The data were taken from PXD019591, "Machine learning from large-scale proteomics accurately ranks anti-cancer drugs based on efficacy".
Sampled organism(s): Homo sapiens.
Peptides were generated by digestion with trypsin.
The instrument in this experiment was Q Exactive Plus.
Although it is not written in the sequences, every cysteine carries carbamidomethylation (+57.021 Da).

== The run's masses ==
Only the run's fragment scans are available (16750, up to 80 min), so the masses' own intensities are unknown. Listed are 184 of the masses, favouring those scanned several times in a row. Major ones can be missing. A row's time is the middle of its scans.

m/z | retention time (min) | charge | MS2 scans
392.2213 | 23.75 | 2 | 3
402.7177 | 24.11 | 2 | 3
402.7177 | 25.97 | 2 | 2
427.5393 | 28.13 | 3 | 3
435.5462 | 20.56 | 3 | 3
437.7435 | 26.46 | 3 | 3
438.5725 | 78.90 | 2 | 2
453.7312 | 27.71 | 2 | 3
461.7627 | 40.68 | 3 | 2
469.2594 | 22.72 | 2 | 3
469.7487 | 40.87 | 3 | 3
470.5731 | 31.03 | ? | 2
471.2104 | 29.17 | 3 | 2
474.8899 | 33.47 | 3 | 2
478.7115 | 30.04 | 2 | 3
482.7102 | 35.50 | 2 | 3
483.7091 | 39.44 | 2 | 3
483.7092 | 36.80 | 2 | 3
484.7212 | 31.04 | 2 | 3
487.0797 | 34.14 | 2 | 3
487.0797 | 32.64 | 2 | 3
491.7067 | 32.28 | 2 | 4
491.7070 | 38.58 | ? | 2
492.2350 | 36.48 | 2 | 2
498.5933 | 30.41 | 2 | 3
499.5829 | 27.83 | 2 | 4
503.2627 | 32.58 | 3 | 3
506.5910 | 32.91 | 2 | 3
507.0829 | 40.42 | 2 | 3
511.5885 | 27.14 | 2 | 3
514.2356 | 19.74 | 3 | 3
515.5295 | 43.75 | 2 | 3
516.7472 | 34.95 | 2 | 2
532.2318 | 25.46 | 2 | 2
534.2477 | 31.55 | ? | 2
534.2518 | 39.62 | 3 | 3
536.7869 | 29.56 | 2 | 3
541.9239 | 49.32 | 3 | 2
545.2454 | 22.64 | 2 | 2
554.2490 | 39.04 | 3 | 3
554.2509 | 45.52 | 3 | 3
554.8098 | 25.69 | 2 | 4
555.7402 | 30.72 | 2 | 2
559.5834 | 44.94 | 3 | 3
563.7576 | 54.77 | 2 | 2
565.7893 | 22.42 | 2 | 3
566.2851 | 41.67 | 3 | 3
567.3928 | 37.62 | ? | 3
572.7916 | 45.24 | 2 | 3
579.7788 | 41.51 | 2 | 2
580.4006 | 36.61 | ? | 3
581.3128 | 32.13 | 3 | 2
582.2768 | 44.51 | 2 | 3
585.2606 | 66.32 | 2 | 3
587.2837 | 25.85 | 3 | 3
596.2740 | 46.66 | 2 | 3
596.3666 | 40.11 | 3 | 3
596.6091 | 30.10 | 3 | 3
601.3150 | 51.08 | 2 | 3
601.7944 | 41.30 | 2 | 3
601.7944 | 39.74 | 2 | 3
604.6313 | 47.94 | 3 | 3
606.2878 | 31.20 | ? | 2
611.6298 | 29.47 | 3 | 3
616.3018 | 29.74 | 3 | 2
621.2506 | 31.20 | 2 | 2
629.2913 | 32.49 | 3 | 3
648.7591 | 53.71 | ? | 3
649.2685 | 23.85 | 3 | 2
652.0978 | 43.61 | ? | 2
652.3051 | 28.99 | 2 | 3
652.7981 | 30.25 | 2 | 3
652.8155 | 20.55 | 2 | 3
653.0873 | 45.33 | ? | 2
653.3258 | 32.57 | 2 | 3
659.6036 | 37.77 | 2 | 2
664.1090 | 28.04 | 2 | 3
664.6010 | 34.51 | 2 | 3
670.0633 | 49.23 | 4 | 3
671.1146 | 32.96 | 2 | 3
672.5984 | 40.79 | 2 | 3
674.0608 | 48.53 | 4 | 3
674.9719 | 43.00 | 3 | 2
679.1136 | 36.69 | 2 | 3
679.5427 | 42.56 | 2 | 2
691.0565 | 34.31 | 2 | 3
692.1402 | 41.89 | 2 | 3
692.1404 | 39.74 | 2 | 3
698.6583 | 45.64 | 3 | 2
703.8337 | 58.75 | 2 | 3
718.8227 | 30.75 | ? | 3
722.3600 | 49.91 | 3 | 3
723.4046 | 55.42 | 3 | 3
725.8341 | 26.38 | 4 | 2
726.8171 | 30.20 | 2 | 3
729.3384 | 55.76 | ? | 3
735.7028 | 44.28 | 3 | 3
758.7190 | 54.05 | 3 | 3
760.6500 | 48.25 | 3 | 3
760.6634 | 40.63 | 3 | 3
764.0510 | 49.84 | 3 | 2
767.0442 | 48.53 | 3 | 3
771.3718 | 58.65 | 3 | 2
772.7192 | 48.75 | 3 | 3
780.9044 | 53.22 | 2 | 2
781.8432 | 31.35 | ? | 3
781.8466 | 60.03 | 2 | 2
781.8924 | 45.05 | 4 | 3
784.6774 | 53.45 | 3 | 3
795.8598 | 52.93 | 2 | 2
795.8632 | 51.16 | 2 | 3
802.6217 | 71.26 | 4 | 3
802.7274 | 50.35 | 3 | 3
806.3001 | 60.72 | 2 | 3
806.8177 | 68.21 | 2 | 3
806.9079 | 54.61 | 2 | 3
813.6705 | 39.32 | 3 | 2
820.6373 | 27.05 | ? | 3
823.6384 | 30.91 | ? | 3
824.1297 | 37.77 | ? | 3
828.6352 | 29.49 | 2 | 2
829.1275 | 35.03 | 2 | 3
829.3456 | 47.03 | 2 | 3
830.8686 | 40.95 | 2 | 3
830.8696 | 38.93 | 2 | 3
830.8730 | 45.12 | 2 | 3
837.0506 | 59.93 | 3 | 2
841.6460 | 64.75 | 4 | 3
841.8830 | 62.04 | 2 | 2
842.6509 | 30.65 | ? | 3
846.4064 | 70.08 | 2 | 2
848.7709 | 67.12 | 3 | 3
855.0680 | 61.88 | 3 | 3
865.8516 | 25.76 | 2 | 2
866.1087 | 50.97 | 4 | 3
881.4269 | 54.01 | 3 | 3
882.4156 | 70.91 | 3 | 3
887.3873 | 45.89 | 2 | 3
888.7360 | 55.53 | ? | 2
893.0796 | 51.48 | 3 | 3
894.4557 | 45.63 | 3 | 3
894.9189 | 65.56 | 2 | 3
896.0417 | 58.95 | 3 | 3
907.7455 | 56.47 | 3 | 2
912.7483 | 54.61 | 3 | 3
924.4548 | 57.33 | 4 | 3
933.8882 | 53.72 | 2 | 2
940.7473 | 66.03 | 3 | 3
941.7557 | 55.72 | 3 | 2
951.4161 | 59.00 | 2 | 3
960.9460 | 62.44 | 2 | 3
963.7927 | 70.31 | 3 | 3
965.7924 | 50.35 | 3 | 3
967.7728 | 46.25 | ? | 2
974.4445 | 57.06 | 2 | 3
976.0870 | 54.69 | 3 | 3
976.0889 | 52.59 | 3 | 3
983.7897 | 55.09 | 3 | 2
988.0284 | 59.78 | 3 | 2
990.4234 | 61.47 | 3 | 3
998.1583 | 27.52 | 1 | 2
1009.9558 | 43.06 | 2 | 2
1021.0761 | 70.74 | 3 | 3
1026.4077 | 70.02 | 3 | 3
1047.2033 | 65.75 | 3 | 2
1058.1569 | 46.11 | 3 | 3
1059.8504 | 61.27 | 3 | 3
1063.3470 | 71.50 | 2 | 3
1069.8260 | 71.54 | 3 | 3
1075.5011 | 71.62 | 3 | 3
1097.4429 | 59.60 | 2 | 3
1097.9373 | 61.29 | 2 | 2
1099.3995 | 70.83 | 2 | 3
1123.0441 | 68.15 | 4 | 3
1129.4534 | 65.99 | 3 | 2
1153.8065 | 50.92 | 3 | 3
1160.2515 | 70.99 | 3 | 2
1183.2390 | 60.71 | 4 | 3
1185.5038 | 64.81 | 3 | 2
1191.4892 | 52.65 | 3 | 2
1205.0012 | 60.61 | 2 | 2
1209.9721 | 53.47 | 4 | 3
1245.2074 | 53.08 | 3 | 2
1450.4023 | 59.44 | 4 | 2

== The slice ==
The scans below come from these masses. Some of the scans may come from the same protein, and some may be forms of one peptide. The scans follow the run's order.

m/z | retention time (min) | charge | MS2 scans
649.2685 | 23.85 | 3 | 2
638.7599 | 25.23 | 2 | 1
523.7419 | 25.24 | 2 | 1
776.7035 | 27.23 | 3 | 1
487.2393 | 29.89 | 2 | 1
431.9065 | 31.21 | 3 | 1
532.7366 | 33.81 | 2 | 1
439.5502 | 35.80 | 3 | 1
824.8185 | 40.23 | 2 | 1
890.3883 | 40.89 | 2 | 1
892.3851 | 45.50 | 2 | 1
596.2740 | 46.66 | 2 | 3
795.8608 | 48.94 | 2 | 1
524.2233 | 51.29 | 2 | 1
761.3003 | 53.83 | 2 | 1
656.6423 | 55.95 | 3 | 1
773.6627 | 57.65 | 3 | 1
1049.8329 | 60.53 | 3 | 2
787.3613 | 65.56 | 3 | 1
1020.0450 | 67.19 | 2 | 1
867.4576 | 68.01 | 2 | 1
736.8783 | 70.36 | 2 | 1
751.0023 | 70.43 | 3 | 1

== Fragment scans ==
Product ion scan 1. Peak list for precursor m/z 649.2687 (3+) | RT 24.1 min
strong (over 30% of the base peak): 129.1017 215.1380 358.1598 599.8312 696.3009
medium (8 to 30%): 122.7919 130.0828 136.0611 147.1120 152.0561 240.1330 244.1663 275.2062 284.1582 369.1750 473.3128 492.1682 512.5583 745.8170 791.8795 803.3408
Top candidate: unidentified

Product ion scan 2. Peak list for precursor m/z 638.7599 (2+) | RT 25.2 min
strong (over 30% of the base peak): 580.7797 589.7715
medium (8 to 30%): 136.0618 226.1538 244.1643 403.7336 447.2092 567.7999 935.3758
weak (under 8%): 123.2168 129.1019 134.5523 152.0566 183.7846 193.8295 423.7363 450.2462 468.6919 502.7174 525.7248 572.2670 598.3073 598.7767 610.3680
Top candidate: none found

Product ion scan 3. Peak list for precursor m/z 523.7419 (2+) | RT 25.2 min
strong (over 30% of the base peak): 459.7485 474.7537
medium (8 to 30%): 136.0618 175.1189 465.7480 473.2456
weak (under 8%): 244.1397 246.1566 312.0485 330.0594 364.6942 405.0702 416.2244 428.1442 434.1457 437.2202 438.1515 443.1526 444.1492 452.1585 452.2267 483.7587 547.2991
Top candidate: none found

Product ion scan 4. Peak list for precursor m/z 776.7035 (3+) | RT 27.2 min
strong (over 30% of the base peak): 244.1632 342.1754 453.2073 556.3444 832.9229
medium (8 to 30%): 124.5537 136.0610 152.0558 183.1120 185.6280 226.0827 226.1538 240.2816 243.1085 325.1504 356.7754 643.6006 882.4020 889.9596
Top candidate: (pyro)-QVNQISGAHNTSDKQT(ph)PSKPK
ID confidence: 60%
Other possibilities: (pyro)-QVNQISGAHNTS(ph)DKQTPSKPK [15%]; (pyro)-QVNQIS(ph)GAHNTSDKQTPSKPK [10%]; (pyro)-QVNQISGAHNT(ph)SDKQTPSKPK [5%]
Localization is not certain.
Source protein: Denticleless protein homolog (DTL, Q9NZJ0)
Identified fragments for the first candidate:
a(2) 183.1120
y(2)-H2O 226.1538
internal NQ 243.1085
y(2) 244.1632
b(3) 325.1504
internal VNQ 342.1754
b(4) 453.2073
y(5) 556.3444
y(16)-H3PO4 2+ 832.9229

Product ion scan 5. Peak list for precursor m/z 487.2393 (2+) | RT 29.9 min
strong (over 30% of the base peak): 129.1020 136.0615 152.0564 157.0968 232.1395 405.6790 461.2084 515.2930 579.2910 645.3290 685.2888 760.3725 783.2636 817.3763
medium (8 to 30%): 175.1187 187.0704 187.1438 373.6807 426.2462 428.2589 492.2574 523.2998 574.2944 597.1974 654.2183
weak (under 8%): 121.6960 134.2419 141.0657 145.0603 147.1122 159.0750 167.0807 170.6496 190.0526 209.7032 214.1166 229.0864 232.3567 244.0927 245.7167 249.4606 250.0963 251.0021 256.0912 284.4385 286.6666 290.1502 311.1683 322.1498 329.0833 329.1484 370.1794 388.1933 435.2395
Top candidate: GVGDAINN(deam)GR
ID confidence: 95%
Source protein: Laminin subunit alpha-3 (LAMA3, Q16787)
Identified fragments:
a(2) 129.1020
b(2) 157.0968
internal DA-CO 159.0750
y(1) 175.1187
internal DA 187.0704
b(3) 214.1166
y(2) 232.1395
internal GDA 244.0927
b(4) 329.1484
y(4) 461.2084
y(5) 574.2944
y(6) 645.3290
y(8) 817.3763

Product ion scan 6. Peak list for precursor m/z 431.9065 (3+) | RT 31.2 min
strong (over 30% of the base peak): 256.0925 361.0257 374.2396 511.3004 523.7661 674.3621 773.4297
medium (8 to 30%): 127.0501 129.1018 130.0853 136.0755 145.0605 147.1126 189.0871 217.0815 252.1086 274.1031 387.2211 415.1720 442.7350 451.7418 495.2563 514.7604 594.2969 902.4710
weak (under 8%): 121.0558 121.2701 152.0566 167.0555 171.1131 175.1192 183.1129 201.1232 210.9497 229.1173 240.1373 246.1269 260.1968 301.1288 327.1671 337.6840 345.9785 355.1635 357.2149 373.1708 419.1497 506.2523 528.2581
Top candidate: no reliable match

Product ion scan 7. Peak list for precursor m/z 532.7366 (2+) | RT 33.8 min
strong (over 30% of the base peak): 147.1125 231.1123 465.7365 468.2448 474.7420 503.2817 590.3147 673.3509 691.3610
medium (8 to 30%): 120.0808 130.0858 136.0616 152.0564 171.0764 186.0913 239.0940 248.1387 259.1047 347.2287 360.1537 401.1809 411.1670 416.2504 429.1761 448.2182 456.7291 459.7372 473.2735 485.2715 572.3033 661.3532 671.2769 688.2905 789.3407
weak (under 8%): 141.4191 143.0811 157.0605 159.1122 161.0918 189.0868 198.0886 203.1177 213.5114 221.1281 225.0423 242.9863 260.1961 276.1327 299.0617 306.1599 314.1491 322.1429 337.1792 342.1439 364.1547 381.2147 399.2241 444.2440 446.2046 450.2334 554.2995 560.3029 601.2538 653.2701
Top candidate: QFTSSS(ph)SIK
ID confidence: 80%
Other possibilities: QFTSS(ph)SSIK [15%]
Localization is not certain.
Source protein: Keratin, type I cytoskeletal 17 (KRT17, Q04695) (or a close relative), a common contaminant
Identified fragments for the first candidate:
imm(F) 120.0808
y(1)-NH3 130.0858
y(1) 147.1125
a(2) 248.1387
b(2)-NH3 259.1047
y(2) 260.1961
b(2) 276.1327
y(3) 347.2287
b(3)-NH3 360.1537
y(4)-H3PO4 416.2504
b(4)-H2O 446.2046
y(5)-H3PO4 503.2817
y(6)-H3PO4 590.3147
y(5) 601.2538
y(6) 688.2905
y(7)-H3PO4 691.3610
y(7) 789.3407

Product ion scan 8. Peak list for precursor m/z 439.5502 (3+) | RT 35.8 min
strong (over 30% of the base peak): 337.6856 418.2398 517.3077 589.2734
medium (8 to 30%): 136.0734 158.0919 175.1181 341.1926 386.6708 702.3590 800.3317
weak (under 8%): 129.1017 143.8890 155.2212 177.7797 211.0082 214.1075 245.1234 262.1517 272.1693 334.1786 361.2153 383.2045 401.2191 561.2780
Top candidate: YARS(ph)EIVGVSR
ID confidence: 99%
Source protein: Plakophilin-2 (PKP2, Q99959)
Identified fragments:
imm(Y) 136.0734
y(1)-NH3 158.0919
y(1) 175.1181
y(2)-NH3 245.1234
y(2) 262.1517
y(3) 361.2153
y(4) 418.2398
y(5) 517.3077
b(5)-H3PO4 589.2734
b(6)-H3PO4 702.3590
b(6) 800.3317

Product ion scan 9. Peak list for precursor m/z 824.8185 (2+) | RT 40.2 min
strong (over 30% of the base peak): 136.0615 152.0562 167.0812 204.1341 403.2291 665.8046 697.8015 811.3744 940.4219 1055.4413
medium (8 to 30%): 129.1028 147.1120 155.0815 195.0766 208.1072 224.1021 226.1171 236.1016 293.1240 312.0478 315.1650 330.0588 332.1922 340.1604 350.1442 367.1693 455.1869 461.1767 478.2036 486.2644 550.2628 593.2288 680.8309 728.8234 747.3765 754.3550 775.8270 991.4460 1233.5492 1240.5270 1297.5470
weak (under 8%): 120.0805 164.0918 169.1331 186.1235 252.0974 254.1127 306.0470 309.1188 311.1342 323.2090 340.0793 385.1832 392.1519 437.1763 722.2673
Top candidate: SS(ph)PGGQDEGGFM(ox)AQGK
ID confidence: 90%
Other possibilities: S(ph)SPGGQDEGGFM(ox)AQGK [10%]
Localization is not certain.
Source protein: Paxillin (PXN, P49023)
Identified fragments for the first candidate:
imm(F) 120.0805
y(1)-H2O 129.1028
y(1) 147.1120
y(2)-H2O 186.1235
y(2) 204.1341
b(3)-H3PO4 254.1127
b(4)-H3PO4 311.1342
y(3)-NH3 315.1650
y(3) 332.1922
internal PGGQ 340.1604
y(4) 403.2291
internal PGGQD 455.1869
y(5)-CH4SO 486.2644
y(5) 550.2628
y(14)-CH4SO 2+ 665.8046
y(14) 2+ 697.8015
y(8)-CH4SO 747.3765
y(7) 754.3550
prec-H3PO4 2+ 775.8270
y(8) 811.3744
y(9) 940.4219
y(10)-CH4SO 991.4460
y(10) 1055.4413
y(13)-CH4SO 1233.5492
y(12) 1240.5270
y(13) 1297.5470

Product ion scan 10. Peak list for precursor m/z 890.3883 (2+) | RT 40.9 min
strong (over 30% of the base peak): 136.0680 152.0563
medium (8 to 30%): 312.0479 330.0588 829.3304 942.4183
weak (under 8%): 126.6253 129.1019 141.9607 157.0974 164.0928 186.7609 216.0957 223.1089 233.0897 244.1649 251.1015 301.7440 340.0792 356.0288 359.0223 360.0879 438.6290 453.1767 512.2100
Top candidate: GVYSSTNELTTDST(ph)PK
ID confidence: 60%
Other possibilities: GVYSSTNELTTDS(ph)TPK [30%]
Localization is not certain.
Source protein: NEDD4-binding protein 1 (N4BP1, O75113)
Identified fragments for the first candidate:
a(2) 129.1019
b(2) 157.0974
y(2) 244.1649
y(4) 512.2100
y(7) 829.3304
y(8) 942.4183

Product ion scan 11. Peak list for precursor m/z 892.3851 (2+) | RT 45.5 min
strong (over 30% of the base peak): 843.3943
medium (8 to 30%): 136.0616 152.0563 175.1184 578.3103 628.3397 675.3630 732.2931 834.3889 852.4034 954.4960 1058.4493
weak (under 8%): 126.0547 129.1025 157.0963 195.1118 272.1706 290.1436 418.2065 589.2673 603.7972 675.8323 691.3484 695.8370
Top candidate: (pyro)-QPSPSHDGSLS(ph)PLQDR
ID confidence: 80%
Other possibilities: (pyro)-QPSPSHDGS(ph)LSPLQDR [10%]
Localization is not certain.
Source protein: Protein phosphatase 1 regulatory subunit 14A (PPP1R14A, Q96A00)
Identified fragments for the first candidate:
y(1) 175.1184
y(2) 290.1436
y(3) 418.2065
y(11)-H3PO4 2+ 603.7972
y(5) 628.3397
y(13)-H3PO4 2+ 695.8370
b(7) 732.2931
prec-H3PO4 2+ 843.3943
y(9)-H3PO4 954.4960
b(11)-H3PO4 1058.4493

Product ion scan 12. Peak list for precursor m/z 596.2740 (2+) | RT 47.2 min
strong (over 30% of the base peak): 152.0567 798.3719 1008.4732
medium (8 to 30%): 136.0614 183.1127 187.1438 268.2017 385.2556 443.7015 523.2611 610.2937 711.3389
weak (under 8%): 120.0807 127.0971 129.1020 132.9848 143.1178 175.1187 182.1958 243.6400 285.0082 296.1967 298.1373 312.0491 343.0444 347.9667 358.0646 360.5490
Top candidate: IS(ph)ISTSGGSFR
ID confidence: 99%
Source protein: Keratin, type II cytoskeletal 5 (KRT5, P13647) (or a close relative), a common contaminant
Identified fragments:
imm(F) 120.0807
y(1) 175.1187
b(2)-H3PO4 183.1127
b(3)-H3PO4 296.1967
y(5) 523.2611
y(6) 610.2937
y(7) 711.3389
y(8) 798.3719

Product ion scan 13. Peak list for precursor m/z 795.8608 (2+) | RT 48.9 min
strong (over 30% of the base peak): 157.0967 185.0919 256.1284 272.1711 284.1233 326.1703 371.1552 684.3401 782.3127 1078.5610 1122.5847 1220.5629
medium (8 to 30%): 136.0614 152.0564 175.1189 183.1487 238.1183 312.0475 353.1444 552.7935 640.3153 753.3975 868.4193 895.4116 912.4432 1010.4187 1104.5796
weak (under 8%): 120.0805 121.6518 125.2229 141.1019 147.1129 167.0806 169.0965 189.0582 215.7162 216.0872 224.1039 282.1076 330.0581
Top candidate: SPADPIDLGGQTS(ph)PR
ID confidence: 95%
Source protein: Vinexin (SORBS3, O60504)
Identified fragments:
internal PA-CO 141.1019
a(2) 157.0967
b(2)-H2O 167.0806
internal PA 169.0965
y(1) 175.1189
b(2) 185.0919
b(3)-H2O 238.1183
b(3) 256.1284
y(2) 272.1711
internal PAD 284.1233
internal DPI 326.1703
b(4)-H2O 353.1444
b(4) 371.1552
y(7)-H3PO4 684.3401
y(7) 782.3127
y(9)-H3PO4 912.4432
y(9) 1010.4187
y(11)-H3PO4 1122.5847
y(11) 1220.5629

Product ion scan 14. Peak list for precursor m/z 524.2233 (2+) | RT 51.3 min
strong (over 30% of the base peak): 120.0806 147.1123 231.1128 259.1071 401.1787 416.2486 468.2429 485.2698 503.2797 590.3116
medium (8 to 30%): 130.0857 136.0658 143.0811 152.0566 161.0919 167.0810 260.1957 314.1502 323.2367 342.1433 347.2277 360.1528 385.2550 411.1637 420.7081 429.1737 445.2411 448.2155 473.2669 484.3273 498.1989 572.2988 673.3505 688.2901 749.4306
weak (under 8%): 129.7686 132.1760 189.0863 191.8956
Top candidate: (pyro)-QFTSSS(ph)SIK
ID confidence: 75%
Other possibilities: (pyro)-QFTSS(ph)SSIK [10%]; (pyro)-QFTS(ph)SSSIK [5%]
Localization is not certain.
Source protein: Keratin, type I cytoskeletal 17 (KRT17, Q04695) (or a close relative), a common contaminant
Identified fragments for the first candidate:
imm(F) 120.0806
y(1)-NH3 130.0857
y(1) 147.1123
internal TS-CO 161.0919
internal TS 189.0863
a(2) 231.1128
b(2) 259.1071
y(2) 260.1957
b(3)-H2O 342.1433
y(3) 347.2277
b(3) 360.1528
y(4)-H3PO4 416.2486
b(4)-H2O 429.1737
y(5)-H3PO4 503.2797
y(6)-H3PO4 590.3116
y(6) 688.2901

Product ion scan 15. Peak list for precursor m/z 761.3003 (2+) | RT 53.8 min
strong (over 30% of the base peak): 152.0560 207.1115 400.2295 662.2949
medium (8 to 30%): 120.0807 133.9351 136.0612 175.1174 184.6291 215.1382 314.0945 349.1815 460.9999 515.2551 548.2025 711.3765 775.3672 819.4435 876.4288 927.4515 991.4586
Top candidate: SFS(ph)EDTLM(ox)DGPAR
ID confidence: 55%
Other possibilities: S(ph)FSEDTLM(ox)DGPAR [40%]
Localization is not certain.
Source protein: SH2 domain-containing protein 3A (SH2D3A, Q9BRG2)
Identified fragments for the first candidate:
imm(F) 120.0807
y(1) 175.1174
a(2) 207.1115
internal TL 215.1382
y(4) 400.2295
y(5) 515.2551
b(5)-H3PO4 548.2025
y(6) 662.2949
y(7)-CH4SO 711.3765
y(7) 775.3672
y(8) 876.4288
y(9)-CH4SO 927.4515
y(9) 991.4586

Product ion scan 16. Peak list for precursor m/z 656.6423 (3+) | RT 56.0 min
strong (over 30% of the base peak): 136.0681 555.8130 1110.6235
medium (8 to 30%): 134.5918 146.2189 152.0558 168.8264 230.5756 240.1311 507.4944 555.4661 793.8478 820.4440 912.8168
Top candidate: unassigned

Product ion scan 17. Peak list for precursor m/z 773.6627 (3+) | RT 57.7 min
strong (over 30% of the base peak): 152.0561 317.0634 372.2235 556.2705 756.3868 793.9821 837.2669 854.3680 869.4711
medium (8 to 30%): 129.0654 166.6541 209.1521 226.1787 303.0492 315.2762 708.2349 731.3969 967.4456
Top candidate: ECSEAMEVETSVISIDS(ph)PQK
ID confidence: 90%
Source protein: TP53-binding protein 1 (TP53BP1, Q12888)
Identified fragments:
y(3) 372.2235
y(5)-H3PO4 556.2705
b(6) 708.2349
y(7)-H3PO4 756.3868
b(7) 837.2669
y(7) 854.3680
y(8)-H3PO4 869.4711
y(8) 967.4456

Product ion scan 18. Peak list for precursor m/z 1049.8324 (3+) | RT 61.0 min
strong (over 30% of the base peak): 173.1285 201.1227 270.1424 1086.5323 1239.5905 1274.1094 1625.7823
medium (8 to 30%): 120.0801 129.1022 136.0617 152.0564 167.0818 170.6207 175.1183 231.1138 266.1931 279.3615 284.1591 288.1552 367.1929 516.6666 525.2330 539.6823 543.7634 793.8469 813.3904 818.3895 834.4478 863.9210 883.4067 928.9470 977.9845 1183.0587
Top candidate: TVSLTPS(ph)PTTQVETPDLVDHDNTSPLFR
ID confidence: 45%
Other possibilities: TVSLT(ph)PSPTTQVETPDLVDHDNTSPLFR [35%]; TVSLTPSPT(ph)TQVETPDLVDHDNTSPLFR [5%]; other [15%]
Localization is not certain.
Source protein: Tyrosine-protein phosphatase non-receptor type 12 (PTPN12, Q05209)
Identified fragments for the first candidate:
imm(F) 120.0801
a(2) 173.1285
y(1) 175.1183
b(2) 201.1227
b(3)-H2O 270.1424
b(3) 288.1552
y(9) 2+ 543.7634
y(14) 2+ 813.3904
y(7) 834.4478
y(15) 2+ 863.9210
y(17) 2+ 977.9845
y(9) 1086.5323
y(21)-NH3 2+ 1183.0587
y(14) 1625.7823

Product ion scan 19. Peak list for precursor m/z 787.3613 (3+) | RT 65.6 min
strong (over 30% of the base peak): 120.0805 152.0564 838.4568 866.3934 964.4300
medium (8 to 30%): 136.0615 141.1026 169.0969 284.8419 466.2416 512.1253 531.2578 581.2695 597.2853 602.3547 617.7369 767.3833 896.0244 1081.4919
Top candidate: (pyro)-QRPYS(ph)VAVPAFSQGLDDYGAR
ID confidence: 85%
Other possibilities: other [15%]
Source protein: BAR/IMD domain-containing adapter protein 2 (BAIAP2, Q9UQB8)
Identified fragments:
imm(F) 120.0805
internal PA-CO 141.1026
internal PA 169.0969
y(4) 466.2416
internal PAFSQ 531.2578
y(5) 581.2695
b(7)-H3PO4 767.3833
y(8) 866.3934
b(8) 964.4300
y(10) 1081.4919

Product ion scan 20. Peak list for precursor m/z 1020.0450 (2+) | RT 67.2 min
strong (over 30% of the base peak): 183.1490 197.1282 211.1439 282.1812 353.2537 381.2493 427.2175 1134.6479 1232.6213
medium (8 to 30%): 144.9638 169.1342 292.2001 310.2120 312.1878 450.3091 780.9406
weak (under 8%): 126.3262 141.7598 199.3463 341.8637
Top candidate: none found

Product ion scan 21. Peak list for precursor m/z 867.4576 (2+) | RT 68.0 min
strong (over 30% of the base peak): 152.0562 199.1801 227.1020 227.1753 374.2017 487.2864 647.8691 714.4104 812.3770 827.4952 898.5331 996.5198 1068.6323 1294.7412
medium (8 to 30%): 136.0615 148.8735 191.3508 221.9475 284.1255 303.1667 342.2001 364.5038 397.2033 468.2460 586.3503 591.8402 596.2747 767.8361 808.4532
Top candidate: ILDPEGLALGAVIASS(ph)K
ID confidence: 55%
Other possibilities: ILDPEGLALGAVIAS(ph)SK [45%]
Localization is not certain.
Source protein: pre-rRNA 2'-O-ribose RNA methyltransferase FTSJ3 (FTSJ3, Q8IY81)
Identified fragments for the first candidate:
a(2) 199.1801
internal PE 227.1020
b(2) 227.1753
internal PEG 284.1255
y(3)-H3PO4 303.1667
b(3) 342.2001
y(4)-H3PO4 374.2017
internal PEGLA 468.2460
y(5)-H3PO4 487.2864
y(6)-H3PO4 586.3503
y(14)-H3PO4 2+ 647.8691
y(8)-H3PO4 714.4104
y(8) 812.3770
y(9)-H3PO4 827.4952
y(10)-H3PO4 898.5331
y(10) 996.5198
y(12)-H3PO4 1068.6323
y(14)-H3PO4 1294.7412

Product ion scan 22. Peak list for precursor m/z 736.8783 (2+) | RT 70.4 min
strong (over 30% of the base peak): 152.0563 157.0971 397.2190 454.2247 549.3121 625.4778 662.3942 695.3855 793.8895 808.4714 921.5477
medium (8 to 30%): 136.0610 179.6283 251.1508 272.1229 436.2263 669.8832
Top candidate: S(ph)PSSLLIANLHLQ
ID confidence: 45%
Other possibilities: SPSS(ph)LLIANLHLQ [40%]; other [15%]
Localization is not certain.
Source protein: Protein FAM91A1 (FAM91A1, Q658Y4)
Identified fragments for the first candidate:
internal LH 251.1508
internal PSS 272.1229
y(3) 397.2190
b(5)-H3PO4 454.2247
y(6) 695.3855
y(7) 808.4714
y(8) 921.5477

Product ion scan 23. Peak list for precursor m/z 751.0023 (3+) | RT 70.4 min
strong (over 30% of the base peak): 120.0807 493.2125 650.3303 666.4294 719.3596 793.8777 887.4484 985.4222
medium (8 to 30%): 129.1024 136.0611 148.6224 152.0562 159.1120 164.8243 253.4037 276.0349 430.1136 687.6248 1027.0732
Top candidate: SVLCST(ph)PTINIPAS(ph)PFMQK
ID confidence: 25%
Other possibilities: S(ph)VLCSTPTINIPAS(ph)PFMQK [15%]; SVLCS(ph)TPTINIPAS(ph)PFMQK [10%]; SVLCSTPT(ph)INIPAS(ph)PFMQK [5%]; other [45%]
Localization is not certain.
Source protein: Lymphokine-activated killer T-cell-originated protein kinase (PBK, Q96KB5), if the peptide is right
Identified fragments for the first candidate:
imm(F) 120.0807
y(1)-H2O 129.1024
a(2) 159.1120
y(8) 2+ 493.2125
y(5) 650.3303
y(6)-H3PO4 719.3596
y(8)-H3PO4 887.4484
y(8) 985.4222

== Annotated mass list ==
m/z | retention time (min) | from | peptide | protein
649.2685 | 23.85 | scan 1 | unassigned | -
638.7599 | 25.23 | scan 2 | unassigned | -
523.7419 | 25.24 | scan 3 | unassigned | -
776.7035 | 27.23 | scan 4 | (pyro)-QVNQISGAHNTSDKQT(ph)PSKPK (site uncertain) | DTL
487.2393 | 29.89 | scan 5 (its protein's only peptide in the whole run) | GVGDAINN(deam)GR | LAMA3 (rests on one peptide)
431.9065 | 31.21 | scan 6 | unassigned | -
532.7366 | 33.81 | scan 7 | QFTSSS(ph)SIK (site uncertain) | KRT17 (or a close relative), a contaminant
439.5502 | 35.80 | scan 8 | YARS(ph)EIVGVSR | PKP2
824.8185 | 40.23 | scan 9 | SS(ph)PGGQDEGGFM(ox)AQGK (site uncertain) | PXN
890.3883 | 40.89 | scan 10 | GVYSSTNELTTDST(ph)PK (site uncertain) | N4BP1
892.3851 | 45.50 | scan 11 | (pyro)-QPSPSHDGSLS(ph)PLQDR (site uncertain) | PPP1R14A
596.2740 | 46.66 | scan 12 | IS(ph)ISTSGGSFR | KRT5 (or a close relative), a contaminant
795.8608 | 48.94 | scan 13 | SPADPIDLGGQTS(ph)PR | SORBS3
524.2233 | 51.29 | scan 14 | (pyro)-QFTSSS(ph)SIK (site uncertain) | KRT17 (or a close relative), a contaminant
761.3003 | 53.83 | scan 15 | SFS(ph)EDTLM(ox)DGPAR (site uncertain) | SH2D3A
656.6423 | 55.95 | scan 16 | unassigned | -
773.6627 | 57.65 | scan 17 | ECSEAMEVETSVISIDS(ph)PQK | TP53BP1
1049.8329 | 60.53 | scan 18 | TVSLTPS(ph)PTTQVETPDLVDHDNTSPLFR (site uncertain) | PTPN12
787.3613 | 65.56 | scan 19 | (pyro)-QRPYS(ph)VAVPAFSQGLDDYGAR | BAIAP2
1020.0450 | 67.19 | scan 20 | unassigned | -
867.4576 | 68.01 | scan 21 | ILDPEGLALGAVIASS(ph)K (site uncertain) | FTSJ3
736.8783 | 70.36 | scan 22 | S(ph)PSSLLIANLHLQ (site uncertain) | FAM91A1
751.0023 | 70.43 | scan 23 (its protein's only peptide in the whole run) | SVLCST(ph)PTINIPAS(ph)PFMQK (only a guess) | PBK, if the peptide is right (rests on one peptide)